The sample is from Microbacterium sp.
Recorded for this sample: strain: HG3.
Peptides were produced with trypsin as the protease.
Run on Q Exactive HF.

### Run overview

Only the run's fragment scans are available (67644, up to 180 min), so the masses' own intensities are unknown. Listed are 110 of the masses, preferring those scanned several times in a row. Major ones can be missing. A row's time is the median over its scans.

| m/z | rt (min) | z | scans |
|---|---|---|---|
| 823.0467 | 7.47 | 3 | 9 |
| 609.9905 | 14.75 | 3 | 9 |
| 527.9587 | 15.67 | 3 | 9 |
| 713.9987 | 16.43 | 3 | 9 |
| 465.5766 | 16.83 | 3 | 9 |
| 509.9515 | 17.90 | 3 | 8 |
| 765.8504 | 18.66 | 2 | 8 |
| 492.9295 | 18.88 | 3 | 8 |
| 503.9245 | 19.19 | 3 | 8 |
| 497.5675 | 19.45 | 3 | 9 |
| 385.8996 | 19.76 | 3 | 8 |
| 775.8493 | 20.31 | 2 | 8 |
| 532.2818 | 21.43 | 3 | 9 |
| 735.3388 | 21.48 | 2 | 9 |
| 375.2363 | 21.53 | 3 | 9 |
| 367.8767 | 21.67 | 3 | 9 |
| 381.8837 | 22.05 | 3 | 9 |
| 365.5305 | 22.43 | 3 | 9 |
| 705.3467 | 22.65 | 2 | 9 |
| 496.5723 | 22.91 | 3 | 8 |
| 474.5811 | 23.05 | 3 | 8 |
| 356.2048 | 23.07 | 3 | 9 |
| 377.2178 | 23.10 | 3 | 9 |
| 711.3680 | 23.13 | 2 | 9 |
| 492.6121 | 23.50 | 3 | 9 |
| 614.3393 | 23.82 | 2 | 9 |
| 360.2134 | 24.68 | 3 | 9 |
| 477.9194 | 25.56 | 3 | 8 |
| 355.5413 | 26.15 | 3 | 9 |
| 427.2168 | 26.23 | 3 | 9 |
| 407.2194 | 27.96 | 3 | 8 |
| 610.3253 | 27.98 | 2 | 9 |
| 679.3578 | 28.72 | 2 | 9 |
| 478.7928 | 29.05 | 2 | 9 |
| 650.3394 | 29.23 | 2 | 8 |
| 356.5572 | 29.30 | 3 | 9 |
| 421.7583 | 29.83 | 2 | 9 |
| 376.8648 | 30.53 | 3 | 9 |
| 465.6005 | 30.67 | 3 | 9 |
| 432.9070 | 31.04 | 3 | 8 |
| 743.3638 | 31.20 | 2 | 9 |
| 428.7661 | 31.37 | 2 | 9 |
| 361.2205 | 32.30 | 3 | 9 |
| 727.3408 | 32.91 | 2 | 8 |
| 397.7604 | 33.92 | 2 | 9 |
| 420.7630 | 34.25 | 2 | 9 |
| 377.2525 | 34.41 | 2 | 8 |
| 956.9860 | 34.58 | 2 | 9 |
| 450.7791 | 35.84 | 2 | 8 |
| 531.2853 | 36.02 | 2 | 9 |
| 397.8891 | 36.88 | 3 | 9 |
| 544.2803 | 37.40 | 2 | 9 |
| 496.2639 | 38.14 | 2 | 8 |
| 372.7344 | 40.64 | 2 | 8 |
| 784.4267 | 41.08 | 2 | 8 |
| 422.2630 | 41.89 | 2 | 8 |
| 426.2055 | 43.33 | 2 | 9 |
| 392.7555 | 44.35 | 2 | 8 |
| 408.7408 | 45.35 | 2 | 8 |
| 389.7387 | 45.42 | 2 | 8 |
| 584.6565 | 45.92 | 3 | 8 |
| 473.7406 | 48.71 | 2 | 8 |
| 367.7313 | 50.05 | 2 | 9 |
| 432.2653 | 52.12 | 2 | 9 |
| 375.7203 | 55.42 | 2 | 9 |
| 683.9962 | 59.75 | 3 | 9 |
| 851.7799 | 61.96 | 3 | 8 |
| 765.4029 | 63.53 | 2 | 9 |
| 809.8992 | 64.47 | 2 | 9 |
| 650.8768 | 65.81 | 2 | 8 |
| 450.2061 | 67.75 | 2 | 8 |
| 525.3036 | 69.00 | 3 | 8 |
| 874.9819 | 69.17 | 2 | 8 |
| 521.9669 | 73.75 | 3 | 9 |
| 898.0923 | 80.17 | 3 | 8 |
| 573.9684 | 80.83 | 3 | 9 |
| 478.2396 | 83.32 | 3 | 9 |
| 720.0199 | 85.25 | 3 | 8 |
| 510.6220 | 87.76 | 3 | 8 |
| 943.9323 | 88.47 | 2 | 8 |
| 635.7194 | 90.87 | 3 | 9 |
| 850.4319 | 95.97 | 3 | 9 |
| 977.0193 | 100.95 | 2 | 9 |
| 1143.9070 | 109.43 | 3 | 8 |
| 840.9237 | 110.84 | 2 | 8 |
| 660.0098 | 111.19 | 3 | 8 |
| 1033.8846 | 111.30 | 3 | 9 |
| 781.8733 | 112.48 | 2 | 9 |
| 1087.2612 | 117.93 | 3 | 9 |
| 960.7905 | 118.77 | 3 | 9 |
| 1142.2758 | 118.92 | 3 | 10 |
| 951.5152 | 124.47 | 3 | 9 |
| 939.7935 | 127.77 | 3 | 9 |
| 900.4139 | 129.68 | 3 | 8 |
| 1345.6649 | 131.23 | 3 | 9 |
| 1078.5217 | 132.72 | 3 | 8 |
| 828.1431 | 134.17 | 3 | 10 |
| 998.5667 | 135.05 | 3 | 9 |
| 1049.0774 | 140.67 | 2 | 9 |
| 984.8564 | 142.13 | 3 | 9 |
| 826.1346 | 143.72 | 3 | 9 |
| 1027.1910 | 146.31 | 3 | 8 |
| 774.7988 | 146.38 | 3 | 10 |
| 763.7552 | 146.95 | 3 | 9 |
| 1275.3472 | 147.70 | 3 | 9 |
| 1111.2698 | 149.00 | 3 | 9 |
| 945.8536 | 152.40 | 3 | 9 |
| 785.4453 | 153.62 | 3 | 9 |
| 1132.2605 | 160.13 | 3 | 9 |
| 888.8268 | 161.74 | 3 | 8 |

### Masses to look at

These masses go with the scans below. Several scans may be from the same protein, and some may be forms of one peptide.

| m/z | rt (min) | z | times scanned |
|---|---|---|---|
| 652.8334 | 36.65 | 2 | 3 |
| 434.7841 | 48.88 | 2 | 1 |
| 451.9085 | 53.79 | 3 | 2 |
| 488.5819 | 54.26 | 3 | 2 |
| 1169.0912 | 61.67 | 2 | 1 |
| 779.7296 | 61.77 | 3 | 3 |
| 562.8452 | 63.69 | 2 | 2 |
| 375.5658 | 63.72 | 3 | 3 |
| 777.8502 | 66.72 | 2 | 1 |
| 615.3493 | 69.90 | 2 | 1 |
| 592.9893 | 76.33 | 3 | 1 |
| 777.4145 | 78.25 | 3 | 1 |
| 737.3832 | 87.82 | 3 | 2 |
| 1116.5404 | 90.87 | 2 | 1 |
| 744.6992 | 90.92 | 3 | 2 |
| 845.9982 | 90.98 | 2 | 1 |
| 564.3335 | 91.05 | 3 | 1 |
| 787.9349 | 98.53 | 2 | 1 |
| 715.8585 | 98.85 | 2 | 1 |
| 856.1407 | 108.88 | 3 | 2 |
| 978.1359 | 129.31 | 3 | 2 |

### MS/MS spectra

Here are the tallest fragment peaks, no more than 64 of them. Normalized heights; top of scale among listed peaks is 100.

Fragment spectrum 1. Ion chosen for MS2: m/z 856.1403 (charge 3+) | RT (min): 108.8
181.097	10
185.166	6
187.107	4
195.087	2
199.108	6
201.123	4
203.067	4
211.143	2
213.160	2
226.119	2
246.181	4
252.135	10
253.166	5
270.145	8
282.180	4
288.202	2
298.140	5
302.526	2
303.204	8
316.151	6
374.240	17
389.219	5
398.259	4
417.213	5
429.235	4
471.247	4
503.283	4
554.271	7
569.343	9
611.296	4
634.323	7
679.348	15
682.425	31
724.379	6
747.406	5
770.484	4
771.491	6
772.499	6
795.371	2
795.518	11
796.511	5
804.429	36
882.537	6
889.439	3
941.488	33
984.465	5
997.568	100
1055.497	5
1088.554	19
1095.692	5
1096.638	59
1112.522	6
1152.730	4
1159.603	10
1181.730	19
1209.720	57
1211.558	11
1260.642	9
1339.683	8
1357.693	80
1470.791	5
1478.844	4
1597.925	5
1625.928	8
Likeliest peptide: IRDLALLSDVLPTAFHGLMEAGVK
Certainty: almost certain
Assigned peaks: y2 at 246.181; y3 at 303.204; y4 at 374.240; y5 at 503.283; y6 at 634.323; y7 at 747.406; y8 at 804.429; y9 at 941.488; y9++ at 471.247; y10 at 1088.554; y11 at 1159.603; y12 at 1260.642; y13 at 1357.693; y13++ at 679.348; y14 at 1470.791; b5 at 569.343; b6 at 682.425; b7++ at 398.259; b8 at 882.537; b9 at 997.568; b10 at 1096.638; b11 at 1209.720; b15 at 1625.928; y13-H2O at 1339.683; b2-NH3 at 253.166; a11 at 1181.730; a15 at 1597.925; int. PT-H2O at 181.097; int. VL-CO at 185.166; int. HG at 195.087; int. PT at 199.108; int. LS at 201.123; int. SD at 203.067; int. LP at 211.143; int. VL at 213.160; int. PTA-H2O at 252.135; int. PTA at 270.145; int. LSD-H2O at 298.140; int. LSD at 316.151; int. PTAF at 417.213; int. LLSD at 429.235; int. PTAFH at 554.271; int. PTAFHG at 611.296

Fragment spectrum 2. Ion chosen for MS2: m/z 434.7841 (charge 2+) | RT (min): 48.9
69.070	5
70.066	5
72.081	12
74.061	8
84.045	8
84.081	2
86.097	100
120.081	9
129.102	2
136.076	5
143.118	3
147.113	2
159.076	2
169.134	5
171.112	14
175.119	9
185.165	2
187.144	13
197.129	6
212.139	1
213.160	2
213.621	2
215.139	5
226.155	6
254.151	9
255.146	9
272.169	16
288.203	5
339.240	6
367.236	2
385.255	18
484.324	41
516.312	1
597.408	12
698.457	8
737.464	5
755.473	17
Likeliest peptide: IGTLVLPR
Certainty: almost certain
Assigned peaks: y1 at 175.119; y2 at 272.169; y3 at 385.255; y4 at 484.324; y6 at 698.457; y7 at 755.473; b2 at 171.112; y2-NH3 at 255.146; y7-H2O at 737.464; b3-H2O at 254.151; b4-H2O at 367.236; a2 at 143.118; int. GT at 159.076; int. LV-CO at 185.165; int. TL-CO at 187.144; int. TL-H2O at 197.129; int. LV at 213.160; int. TL at 215.139; P immonium at 70.066; V immonium at 72.081; T immonium at 74.061; L/I immonium at 86.097

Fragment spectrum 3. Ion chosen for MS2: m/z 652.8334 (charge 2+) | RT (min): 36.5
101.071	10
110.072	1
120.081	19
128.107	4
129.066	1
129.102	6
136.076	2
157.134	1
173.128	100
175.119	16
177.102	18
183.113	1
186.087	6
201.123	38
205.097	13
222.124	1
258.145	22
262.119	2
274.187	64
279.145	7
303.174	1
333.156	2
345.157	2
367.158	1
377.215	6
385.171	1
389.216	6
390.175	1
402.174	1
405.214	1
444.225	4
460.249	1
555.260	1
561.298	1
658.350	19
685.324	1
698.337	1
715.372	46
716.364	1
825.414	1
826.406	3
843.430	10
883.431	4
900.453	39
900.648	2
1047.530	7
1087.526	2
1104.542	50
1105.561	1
Likeliest peptide: TVGFGQGPTADVR
Certainty: almost certain
Assigned peaks: y1 at 175.119; y2 at 274.187; y3 at 389.216; y4 at 460.249; y5 at 561.298; y6 at 658.350; y7 at 715.372; y8 at 843.430; y9 at 900.453; y10 at 1047.530; y11 at 1104.542; b2 at 201.123; b3 at 258.145; b4 at 405.214; y8-H2O at 825.414; y8-NH3 at 826.406; y9-NH3 at 883.431; y11-NH3 at 1087.526; b2-H2O at 183.113; b5-H2O at 444.225; a2 at 173.128; int. GF-CO at 177.102; int. GQ at 186.087; int. GF at 205.097; int. GFG at 262.119; int. FGQ at 333.156; int. PTAD at 385.171; int. GFGQ at 390.175; Q immonium at 101.071; F immonium at 120.081

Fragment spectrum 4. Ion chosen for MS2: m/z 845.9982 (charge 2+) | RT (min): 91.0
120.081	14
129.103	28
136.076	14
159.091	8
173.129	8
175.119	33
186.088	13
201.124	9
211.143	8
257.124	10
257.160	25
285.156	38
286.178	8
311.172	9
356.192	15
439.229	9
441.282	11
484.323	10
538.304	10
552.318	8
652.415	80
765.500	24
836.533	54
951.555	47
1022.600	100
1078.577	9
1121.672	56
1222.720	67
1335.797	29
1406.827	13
Likeliest peptide: AGGVALTVADALPAPLVR
Certainty: almost certain
Source protein: D-lactate dehydrogenase (cytochrome) (PWF71_09345, A0AAJ5SLU9, Microbacterium maritypicum)
Assigned peaks: y1 at 175.119; y4 at 484.323; y6 at 652.415; y7 at 765.500; y8 at 836.533; y9 at 951.555; y10 at 1022.600; y11 at 1121.672; y12 at 1222.720; y13 at 1335.797; y14 at 1406.827; b3 at 186.088; b4 at 285.156; b5 at 356.192; y2-NH3 at 257.160; b7-H2O at 552.318; int. TV-CO at 173.129; int. TV at 201.124; int. LP at 211.143; int. ALT at 286.178

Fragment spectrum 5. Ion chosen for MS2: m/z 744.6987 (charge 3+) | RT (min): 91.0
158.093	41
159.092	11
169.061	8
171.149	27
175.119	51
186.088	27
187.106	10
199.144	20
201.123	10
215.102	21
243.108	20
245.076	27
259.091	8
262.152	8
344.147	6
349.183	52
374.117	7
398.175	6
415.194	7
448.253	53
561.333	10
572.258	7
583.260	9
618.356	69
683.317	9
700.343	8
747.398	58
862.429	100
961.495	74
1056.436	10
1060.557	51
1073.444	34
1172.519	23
Likeliest peptide: NAGATWVDEEVVVDEGLVSSR
Certainty: almost certain
Source protein: Type 1 glutamine amidotransferase (NMQ05_13820, A0ACD4B430, Microbacterium maritypicum)
Assigned peaks: y1 at 175.119; y2 at 262.152; y3 at 349.183; y4 at 448.253; y5 at 561.333; y6 at 618.356; y7 at 747.398; y8 at 862.429; y9 at 961.495; y10 at 1060.557; b2 at 186.088; b3 at 243.108; b5 at 415.194; b7 at 700.343; b10 at 1073.444; b11 at 1172.519; b2-NH3 at 169.061; b5-NH3 at 398.175; b6-H2O at 583.260; b7-NH3 at 683.317; b10-NH3 at 1056.436; a2 at 158.093; int. VV-CO at 171.149; int. VS at 187.106; int. VV at 199.144; int. VD at 215.102; int. DE at 245.076; int. EE at 259.091; int. VDE at 344.147; int. DEE at 374.117; W immonium at 159.092

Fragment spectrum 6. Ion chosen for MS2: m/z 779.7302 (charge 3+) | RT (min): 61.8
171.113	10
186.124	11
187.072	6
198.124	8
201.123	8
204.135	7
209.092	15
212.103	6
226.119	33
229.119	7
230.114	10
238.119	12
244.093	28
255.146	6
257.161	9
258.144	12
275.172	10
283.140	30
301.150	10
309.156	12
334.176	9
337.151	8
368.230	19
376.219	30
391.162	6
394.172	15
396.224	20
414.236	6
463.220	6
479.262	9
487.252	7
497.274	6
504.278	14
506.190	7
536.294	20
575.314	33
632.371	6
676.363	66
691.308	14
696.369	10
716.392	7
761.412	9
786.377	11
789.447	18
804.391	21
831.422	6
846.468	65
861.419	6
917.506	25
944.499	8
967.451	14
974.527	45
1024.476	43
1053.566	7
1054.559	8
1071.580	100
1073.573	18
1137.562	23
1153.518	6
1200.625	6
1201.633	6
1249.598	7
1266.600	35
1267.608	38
Likeliest peptide: GGEFDGKIYGIEPGAGLTAQTQK
Certainty: almost certain
Assigned peaks: y2 at 275.172; y3 at 376.219; y4 at 504.278; y5 at 575.314; y6 at 676.363; y7 at 789.447; y8 at 846.468; y9 at 917.506; y10 at 974.527; y11 at 1071.580; y11++ at 536.294; y12 at 1200.625; b3 at 244.093; b4 at 391.162; b5 at 506.190; b7 at 691.308; b8 at 804.391; b9 at 967.451; b10 at 1024.476; b11 at 1137.562; b12 at 1266.600; y2-H2O at 257.161; y2-NH3 at 258.144; y4-NH3 at 487.252; y11-H2O at 1053.566; y11-NH3 at 1054.559; b7-H2O++ at 337.151; b8-H2O at 786.377; int. GI at 171.113; int. GK at 186.124; int. GE at 187.072; int. QT-H2O at 212.103; int. PGA at 226.119; int. QT at 230.114; int. PGAG at 283.140; int. DGK at 301.150; int. IYG at 334.176; int. PGAGL at 396.224; int. DGKI at 414.236; int. YGIE at 463.220; int. PGAGLT at 497.274; y12 isotope at 1201.633; b12 isotope at 1267.608

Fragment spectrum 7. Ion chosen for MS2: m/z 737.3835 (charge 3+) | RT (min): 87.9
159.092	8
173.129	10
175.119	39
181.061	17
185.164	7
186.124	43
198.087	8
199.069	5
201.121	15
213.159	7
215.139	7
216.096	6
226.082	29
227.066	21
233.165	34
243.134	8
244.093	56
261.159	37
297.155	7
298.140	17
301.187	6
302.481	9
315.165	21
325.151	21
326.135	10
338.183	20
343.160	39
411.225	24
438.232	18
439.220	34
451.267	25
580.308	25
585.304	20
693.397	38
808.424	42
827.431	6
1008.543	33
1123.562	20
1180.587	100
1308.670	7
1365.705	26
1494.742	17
Likeliest peptide: QDVLFIEGKGDSLDLELYR
Certainty: almost certain
Assigned peaks: y1 at 175.119; y2 at 338.183; y3 at 451.267; y4 at 580.308; y5 at 693.397; y6 at 808.424; y8 at 1008.543; y9 at 1123.562; y10 at 1180.587; y11 at 1308.670; y12 at 1365.705; y13 at 1494.742; b2 at 244.093; b3 at 343.160; b2-H2O at 226.082; b2-NH3 at 227.066; b3-H2O at 325.151; b3-NH3 at 326.135; b4-H2O at 438.232; b4-NH3 at 439.220; b5-H2O at 585.304; b7-H2O at 827.431; a2 at 216.096; a3 at 315.165; int. VL-CO at 185.164; int. GK at 186.124; int. VL at 213.159; int. IE-CO at 215.139; int. LF-CO at 233.165; int. IE at 243.134; int. LF at 261.159

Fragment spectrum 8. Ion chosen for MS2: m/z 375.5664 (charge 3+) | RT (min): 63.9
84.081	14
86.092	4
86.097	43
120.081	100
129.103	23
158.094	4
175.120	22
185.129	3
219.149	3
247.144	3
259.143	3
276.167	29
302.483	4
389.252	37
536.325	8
Likeliest peptide: LKVFTFLTR
Certainty: almost certain
Source protein: Tyrosine--tRNA ligase (tyrS, A0A4Y3QKL5, Microbacterium testaceum)
Assigned peaks: y1 at 175.120; y2 at 276.167; y3 at 389.252; y4 at 536.325; y1-NH3 at 158.094; y2-NH3 at 259.143; int. VF-CO at 219.149; int. VF at 247.144; K-NH3 immonium at 84.081; L/I immonium at 86.097; F immonium at 120.081

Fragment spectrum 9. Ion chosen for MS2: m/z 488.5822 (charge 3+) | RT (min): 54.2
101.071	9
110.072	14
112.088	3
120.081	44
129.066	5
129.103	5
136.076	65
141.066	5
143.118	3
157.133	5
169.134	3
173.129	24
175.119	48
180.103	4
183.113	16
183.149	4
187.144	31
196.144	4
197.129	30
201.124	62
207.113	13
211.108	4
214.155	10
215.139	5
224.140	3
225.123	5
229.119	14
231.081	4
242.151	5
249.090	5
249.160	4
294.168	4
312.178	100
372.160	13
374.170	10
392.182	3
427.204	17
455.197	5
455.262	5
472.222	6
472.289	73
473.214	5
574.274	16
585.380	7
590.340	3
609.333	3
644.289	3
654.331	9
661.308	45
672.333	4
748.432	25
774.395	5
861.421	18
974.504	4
Likeliest peptide: QLM[Oxidation]TLSLSFDHR
Certainty: almost certain
Assigned peaks: y1 at 175.119; y2 at 312.178; y3 at 427.204; y4 at 574.274; y5 at 661.308; y6 at 774.395; y7 at 861.421; y8 at 974.504; b2 at 242.151; y2-H2O at 294.168; b2-H2O at 224.140; b2-NH3 at 225.123; b3-NH3 at 372.160; b4-H2O at 472.222; b6-H2O at 672.333; a1 at 101.071; a2 at 214.155; int. LS-CO at 173.129; int. LS-H2O at 183.113; int. TL-CO at 187.144; int. TL-H2O at 197.129; int. LS at 201.124; int. TL at 215.139; int. M[Oxidation]T-H2O at 231.081; int. M[Oxidation]T at 249.090; H immonium at 110.072; R-NH3 immonium at 112.088; F immonium at 120.081

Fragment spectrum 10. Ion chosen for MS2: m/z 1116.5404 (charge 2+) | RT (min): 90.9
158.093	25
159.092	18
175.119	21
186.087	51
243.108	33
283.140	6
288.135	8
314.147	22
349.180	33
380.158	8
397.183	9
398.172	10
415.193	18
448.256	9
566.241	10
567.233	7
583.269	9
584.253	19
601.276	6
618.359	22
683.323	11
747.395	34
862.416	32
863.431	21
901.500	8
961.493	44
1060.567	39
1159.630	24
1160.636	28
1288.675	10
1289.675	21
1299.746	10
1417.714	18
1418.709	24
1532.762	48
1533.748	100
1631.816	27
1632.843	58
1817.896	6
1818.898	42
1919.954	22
The same neutral mass as scan 5, at another charge and at about the same time. Shared peaks include that scan's y1, y3, y4, y6, y7, y8, y9 and y10.
Likeliest peptide: NAGATWVDEEVVVDEGLVSSR
Certainty: almost certain
Source protein: Type 1 glutamine amidotransferase (NMQ05_13820, A0ACD4B430, Microbacterium maritypicum)
Assigned peaks: y1 at 175.119; y3 at 349.180; y4 at 448.256; y6 at 618.359; y7 at 747.395; y8 at 862.416; y9 at 961.493; y10 at 1060.567; y11 at 1159.630; y12 at 1288.675; y13 at 1417.714; y14 at 1532.762; y15 at 1631.816; y16 at 1817.896; b2 at 186.087; b3 at 243.108; b4 at 314.147; b5 at 415.193; b6 at 601.276; b5-H2O at 397.183; b5-NH3 at 398.172; b6-H2O at 583.269; b6-NH3 at 584.253; b7-NH3 at 683.323; a2 at 158.093; int. TW at 288.135; W immonium at 159.092; y11 isotope at 1160.636; y13 isotope at 1418.709

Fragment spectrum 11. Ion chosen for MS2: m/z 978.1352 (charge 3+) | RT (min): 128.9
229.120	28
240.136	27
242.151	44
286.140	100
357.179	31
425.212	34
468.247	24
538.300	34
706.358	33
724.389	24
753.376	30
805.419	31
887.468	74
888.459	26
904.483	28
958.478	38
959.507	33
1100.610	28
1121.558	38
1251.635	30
Likeliest peptide: IQDIDLSSEM[Oxidation]QGSFLEYAYSVIYSR with an M+2 precursor
Certainty: highly likely
Assigned peaks: y3 at 425.212; y4 at 538.300; y6 at 724.389; y7 at 887.468; y9 at 1121.558; b2 at 242.151; b3 at 357.179

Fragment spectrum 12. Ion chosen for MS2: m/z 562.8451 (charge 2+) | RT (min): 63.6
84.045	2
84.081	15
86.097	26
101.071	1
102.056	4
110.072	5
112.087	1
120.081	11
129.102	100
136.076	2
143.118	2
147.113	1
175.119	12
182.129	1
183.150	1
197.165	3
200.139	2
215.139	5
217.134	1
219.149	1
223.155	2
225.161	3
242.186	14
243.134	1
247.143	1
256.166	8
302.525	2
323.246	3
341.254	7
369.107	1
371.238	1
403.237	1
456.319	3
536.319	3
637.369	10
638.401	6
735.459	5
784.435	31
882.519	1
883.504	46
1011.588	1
Likeliest peptide: LKVFTFLTR
Certainty: almost certain
Source protein: Tyrosine--tRNA ligase (tyrS, A0A4Y3QKL5, Microbacterium testaceum)
Assigned peaks: y1 at 175.119; y4 at 536.319; y5 at 637.369; y6 at 784.435; y7 at 883.504; b2 at 242.186; b3 at 341.254; y3-H2O at 371.238; b2-NH3 at 225.161; b3-H2O at 323.246; int. LT at 215.139; int. VF-CO at 219.149; int. VF at 247.143; K-NH3 immonium at 84.081; L/I immonium at 86.097; R-NH3 immonium at 112.087; F immonium at 120.081

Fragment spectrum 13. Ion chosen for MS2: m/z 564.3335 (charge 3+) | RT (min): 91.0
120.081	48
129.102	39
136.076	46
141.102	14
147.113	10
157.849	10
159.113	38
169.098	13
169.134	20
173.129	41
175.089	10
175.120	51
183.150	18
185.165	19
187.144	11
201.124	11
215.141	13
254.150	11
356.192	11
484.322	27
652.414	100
The same neutral mass as scan 4, at another charge and at about the same time. The peaks in common include scan 4's b5, y1, y4 and y6.
Likeliest peptide: AGGVALTVADALPAPLVR
Certainty: about even
Source protein: D-lactate dehydrogenase (cytochrome) (PWF71_09345, A0AAJ5SLU9, Microbacterium maritypicum), if the peptide is right
Assigned peaks: y1 at 175.120; y4 at 484.322; y6 at 652.414; b5 at 356.192

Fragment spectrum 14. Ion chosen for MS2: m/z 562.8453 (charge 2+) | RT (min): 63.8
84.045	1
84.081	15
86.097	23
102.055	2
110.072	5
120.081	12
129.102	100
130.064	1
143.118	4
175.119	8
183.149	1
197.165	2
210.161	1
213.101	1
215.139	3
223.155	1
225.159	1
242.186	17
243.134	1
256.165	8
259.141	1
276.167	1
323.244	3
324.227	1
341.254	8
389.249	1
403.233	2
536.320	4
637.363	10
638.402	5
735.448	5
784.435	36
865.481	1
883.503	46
The same precursor as scan 12 and at about the same time. Recurring here: scan 12's b2, b3, y1, y4, y5, y6 and y7.
Likeliest peptide: LKVFTFLTR
Certainty: almost certain
Source protein: Tyrosine--tRNA ligase (tyrS, A0A4Y3QKL5, Microbacterium testaceum)
Assigned peaks: y1 at 175.119; y2 at 276.167; y3 at 389.249; y4 at 536.320; y5 at 637.363; y6 at 784.435; y7 at 883.503; b2 at 242.186; b3 at 341.254; y2-NH3 at 259.141; b2-NH3 at 225.159; b3-H2O at 323.244; b3-NH3 at 324.227; int. LT at 215.139; K-NH3 immonium at 84.081; L/I immonium at 86.097; F immonium at 120.081

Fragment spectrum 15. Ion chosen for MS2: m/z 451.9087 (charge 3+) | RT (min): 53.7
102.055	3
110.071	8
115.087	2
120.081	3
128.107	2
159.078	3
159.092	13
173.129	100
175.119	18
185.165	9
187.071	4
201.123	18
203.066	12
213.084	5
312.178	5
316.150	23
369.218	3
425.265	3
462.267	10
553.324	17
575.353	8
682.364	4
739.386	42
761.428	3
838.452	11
Likeliest peptide: SLSDLVGEGALHR
Certainty: almost certain
Assigned peaks: y1 at 175.119; y2 at 312.178; y3 at 425.265; y5 at 553.324; y6 at 682.364; y7 at 739.386; y8 at 838.452; b2 at 201.123; a2 at 173.129; int. GE-CO at 159.078; int. GE at 187.071; int. SD at 203.066; int. LSD at 316.150; E immonium at 102.055; H immonium at 110.071

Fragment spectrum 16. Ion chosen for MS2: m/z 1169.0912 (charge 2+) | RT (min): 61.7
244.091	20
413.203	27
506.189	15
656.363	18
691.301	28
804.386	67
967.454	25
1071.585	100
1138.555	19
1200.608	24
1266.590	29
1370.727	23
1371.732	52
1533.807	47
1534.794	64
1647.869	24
Same neutral mass as scan 6, in a different charge state and at about the same time. Recurring here: scan 6's b3, b5, b7, b8, b9, b12, y11 and y12.
Likeliest peptide: GGEFDGKIYGIEPGAGLTAQTQK
Certainty: highly likely
Assigned peaks: y11 at 1071.585; y12 at 1200.608; y14 at 1370.727; y15 at 1533.807; b3 at 244.091; b5 at 506.189; b7 at 691.301; b8 at 804.386; b9 at 967.454; b12 at 1266.590

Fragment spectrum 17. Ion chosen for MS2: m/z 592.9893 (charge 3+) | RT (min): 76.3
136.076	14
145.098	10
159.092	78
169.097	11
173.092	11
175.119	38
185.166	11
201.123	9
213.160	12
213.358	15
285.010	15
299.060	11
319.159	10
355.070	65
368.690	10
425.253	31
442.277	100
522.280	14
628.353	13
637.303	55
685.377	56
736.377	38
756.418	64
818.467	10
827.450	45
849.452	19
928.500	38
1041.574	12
Likeliest peptide: DRLHDVLTAAGWPAVR
Certainty: almost certain
Assigned peaks: y1 at 175.119; y4 at 442.277; y5 at 628.353; y6 at 685.377; y7 at 756.418; y8 at 827.450; y9 at 928.500; y10 at 1041.574; b4 at 522.280; b5 at 637.303; b5++ at 319.159; b6 at 736.377; b6++ at 368.690; b7 at 849.452; y4-NH3 at 425.253; int. TA-CO at 145.098; int. PA at 169.097; int. TA at 173.092; int. VL-CO at 185.166; int. VL at 213.160; W immonium at 159.092

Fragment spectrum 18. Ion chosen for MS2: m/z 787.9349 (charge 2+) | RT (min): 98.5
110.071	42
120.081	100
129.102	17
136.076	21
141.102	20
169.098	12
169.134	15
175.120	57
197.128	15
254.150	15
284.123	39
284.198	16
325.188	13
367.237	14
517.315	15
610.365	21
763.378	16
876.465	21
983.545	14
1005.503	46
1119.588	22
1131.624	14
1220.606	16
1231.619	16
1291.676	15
Likeliest peptide: LGLATIELMDAASLR with an M+1 precursor
Certainty: highly likely
Source protein: D-lactate dehydrogenase (cytochrome) (PWF71_09345, A0AAJ5SLU9, Microbacterium maritypicum)
Assigned peaks: y1 at 175.120; y5 at 517.315; y7 at 763.378; y8 at 876.465; y9 at 1005.503; b3 at 284.198

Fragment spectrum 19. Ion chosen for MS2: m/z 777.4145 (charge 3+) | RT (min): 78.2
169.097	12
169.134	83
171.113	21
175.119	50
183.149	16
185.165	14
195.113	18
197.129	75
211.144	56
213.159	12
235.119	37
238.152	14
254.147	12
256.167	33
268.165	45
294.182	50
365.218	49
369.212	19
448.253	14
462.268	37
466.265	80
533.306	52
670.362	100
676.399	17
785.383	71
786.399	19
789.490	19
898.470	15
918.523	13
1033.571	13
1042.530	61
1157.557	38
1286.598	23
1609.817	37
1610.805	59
Likeliest peptide: GVVPPVATPLLEDGSIDHASLSR
Certainty: almost certain
Assigned peaks: y1 at 175.119; y4 at 462.268; y5 at 533.306; y6 at 670.362; y7 at 785.383; y8 at 898.470; y10 at 1042.530; y11 at 1157.557; y12 at 1286.598; y15 at 1609.817; b3 at 256.167; b3-H2O at 238.152; int. VP-CO at 169.134; int. VA at 171.113; int. PL-CO at 183.149; int. PP at 195.113; int. VP at 197.129; int. PL at 211.144; int. PVA at 268.165; int. VPP at 294.182; int. PPVA at 365.218; int. PVAT at 369.212; int. PPVAT at 466.265

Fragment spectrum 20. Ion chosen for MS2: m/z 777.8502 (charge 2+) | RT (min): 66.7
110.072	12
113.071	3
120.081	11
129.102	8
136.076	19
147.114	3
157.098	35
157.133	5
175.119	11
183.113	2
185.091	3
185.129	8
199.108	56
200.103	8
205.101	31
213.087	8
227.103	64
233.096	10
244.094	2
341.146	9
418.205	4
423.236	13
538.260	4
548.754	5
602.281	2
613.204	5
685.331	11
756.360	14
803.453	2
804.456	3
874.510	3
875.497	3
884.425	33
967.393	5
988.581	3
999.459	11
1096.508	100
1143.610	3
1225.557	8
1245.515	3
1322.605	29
Likeliest peptide: TMPEPDGAAFDTFR
Certainty: almost certain
Assigned peaks: y1 at 175.119; y3 at 423.236; y4 at 538.260; y5 at 685.331; y6 at 756.360; y8 at 884.425; y9 at 999.459; y10 at 1096.508; y10++ at 548.754; y11 at 1225.557; y12 at 1322.605; b2 at 233.096; a2 at 205.101; int. PD-CO at 185.091; int. PE-CO at 199.108; int. GAA at 200.103; int. PD at 213.087; int. PE at 227.103; int. DGA at 244.094; int. PDGA at 341.146; F immonium at 120.081

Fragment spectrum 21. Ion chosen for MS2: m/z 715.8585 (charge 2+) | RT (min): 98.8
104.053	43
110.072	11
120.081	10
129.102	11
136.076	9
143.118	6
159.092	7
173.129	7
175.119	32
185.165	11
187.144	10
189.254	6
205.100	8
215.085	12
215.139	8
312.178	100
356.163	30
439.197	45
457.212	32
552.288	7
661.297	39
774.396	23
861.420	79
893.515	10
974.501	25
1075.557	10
Against scan 9, this peptide measures about 33.02 Da lighter. Recurring here: scan 9's y1, y2, y5, y6, y7 and y8.
Likeliest peptide: [Gln->pyro-Glu]-QLMTLSLSFDHR
Certainty: almost certain
Assigned peaks: y1 at 175.119; y2 at 312.178; y5 at 661.297; y6 at 774.396; y7 at 861.420; y8 at 974.501; y9 at 1075.557; b3 at 356.163; b4 at 457.212; b4-H2O at 439.197; b5-H2O at 552.288; int. TL-CO at 187.144; int. TL at 215.139; M immonium at 104.053; H immonium at 110.072; F immonium at 120.081

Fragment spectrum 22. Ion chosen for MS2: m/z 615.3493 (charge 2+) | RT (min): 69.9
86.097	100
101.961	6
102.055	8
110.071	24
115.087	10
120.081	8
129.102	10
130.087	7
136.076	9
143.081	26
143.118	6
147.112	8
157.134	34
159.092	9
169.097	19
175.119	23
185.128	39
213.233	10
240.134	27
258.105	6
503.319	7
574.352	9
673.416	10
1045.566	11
Likeliest peptide: IAADWVAGVSIK
Certainty: highly likely
Assigned peaks: y1 at 147.112; y5 at 503.319; y6 at 574.352; y7 at 673.416; y10 at 1045.566; b2 at 185.128; y1-H2O at 129.102; y1-NH3 at 130.087; a2 at 157.134; int. AA-CO at 115.087; int. AA at 143.081; int. AAD at 258.105; L/I immonium at 86.097; W immonium at 159.092

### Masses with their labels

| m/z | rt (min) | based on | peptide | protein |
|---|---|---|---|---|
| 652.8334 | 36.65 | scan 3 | TVGFGQGPTADVR | - |
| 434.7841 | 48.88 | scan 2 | IGTLVLPR | - |
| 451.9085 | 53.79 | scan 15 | SLSDLVGEGALHR | - |
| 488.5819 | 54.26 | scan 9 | QLM[Oxidation]TLSLSFDHR | - |
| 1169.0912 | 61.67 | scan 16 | GGEFDGKIYGIEPGAGLTAQTQK | - |
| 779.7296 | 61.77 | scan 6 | GGEFDGKIYGIEPGAGLTAQTQK | - |
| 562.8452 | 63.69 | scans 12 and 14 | LKVFTFLTR | tyrS |
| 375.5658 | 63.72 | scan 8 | LKVFTFLTR | tyrS |
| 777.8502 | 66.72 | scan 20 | TMPEPDGAAFDTFR | - |
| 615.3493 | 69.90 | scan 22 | IAADWVAGVSIK | - |
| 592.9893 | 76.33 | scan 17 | DRLHDVLTAAGWPAVR | - |
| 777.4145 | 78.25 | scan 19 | GVVPPVATPLLEDGSIDHASLSR | - |
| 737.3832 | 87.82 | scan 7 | QDVLFIEGKGDSLDLELYR | - |
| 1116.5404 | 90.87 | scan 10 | NAGATWVDEEVVVDEGLVSSR | Type 1 glutamine amidotransferase (A0ACD4B430) |
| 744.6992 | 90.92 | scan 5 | NAGATWVDEEVVVDEGLVSSR | Type 1 glutamine amidotransferase (A0ACD4B430) |
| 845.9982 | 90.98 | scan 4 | AGGVALTVADALPAPLVR | D-lactate dehydrogenase (cytochrome) (A0AAJ5SLU9) |
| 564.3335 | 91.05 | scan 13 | AGGVALTVADALPAPLVR (uncertain) | D-lactate dehydrogenase (cytochrome) (A0AAJ5SLU9), if the peptide is right |
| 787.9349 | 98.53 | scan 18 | LGLATIELMDAASLR with an M+1 precursor | D-lactate dehydrogenase (cytochrome) (A0AAJ5SLU9) |
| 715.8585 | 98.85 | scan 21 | [Gln->pyro-Glu]-QLMTLSLSFDHR | - |
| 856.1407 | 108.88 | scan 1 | IRDLALLSDVLPTAFHGLMEAGVK | - |
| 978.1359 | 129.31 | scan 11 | IQDIDLSSEM[Oxidation]QGSFLEYAYSVIYSR with an M+2 precursor | - |

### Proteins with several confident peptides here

- Scans 4 and 18: 2 peptides of D-lactate dehydrogenase (cytochrome) (PWF71_09345, A0AAJ5SLU9, Microbacterium maritypicum). These scans cover residues 292-306 and 645-662 of its 944 residues. Scan 13 may belong here too.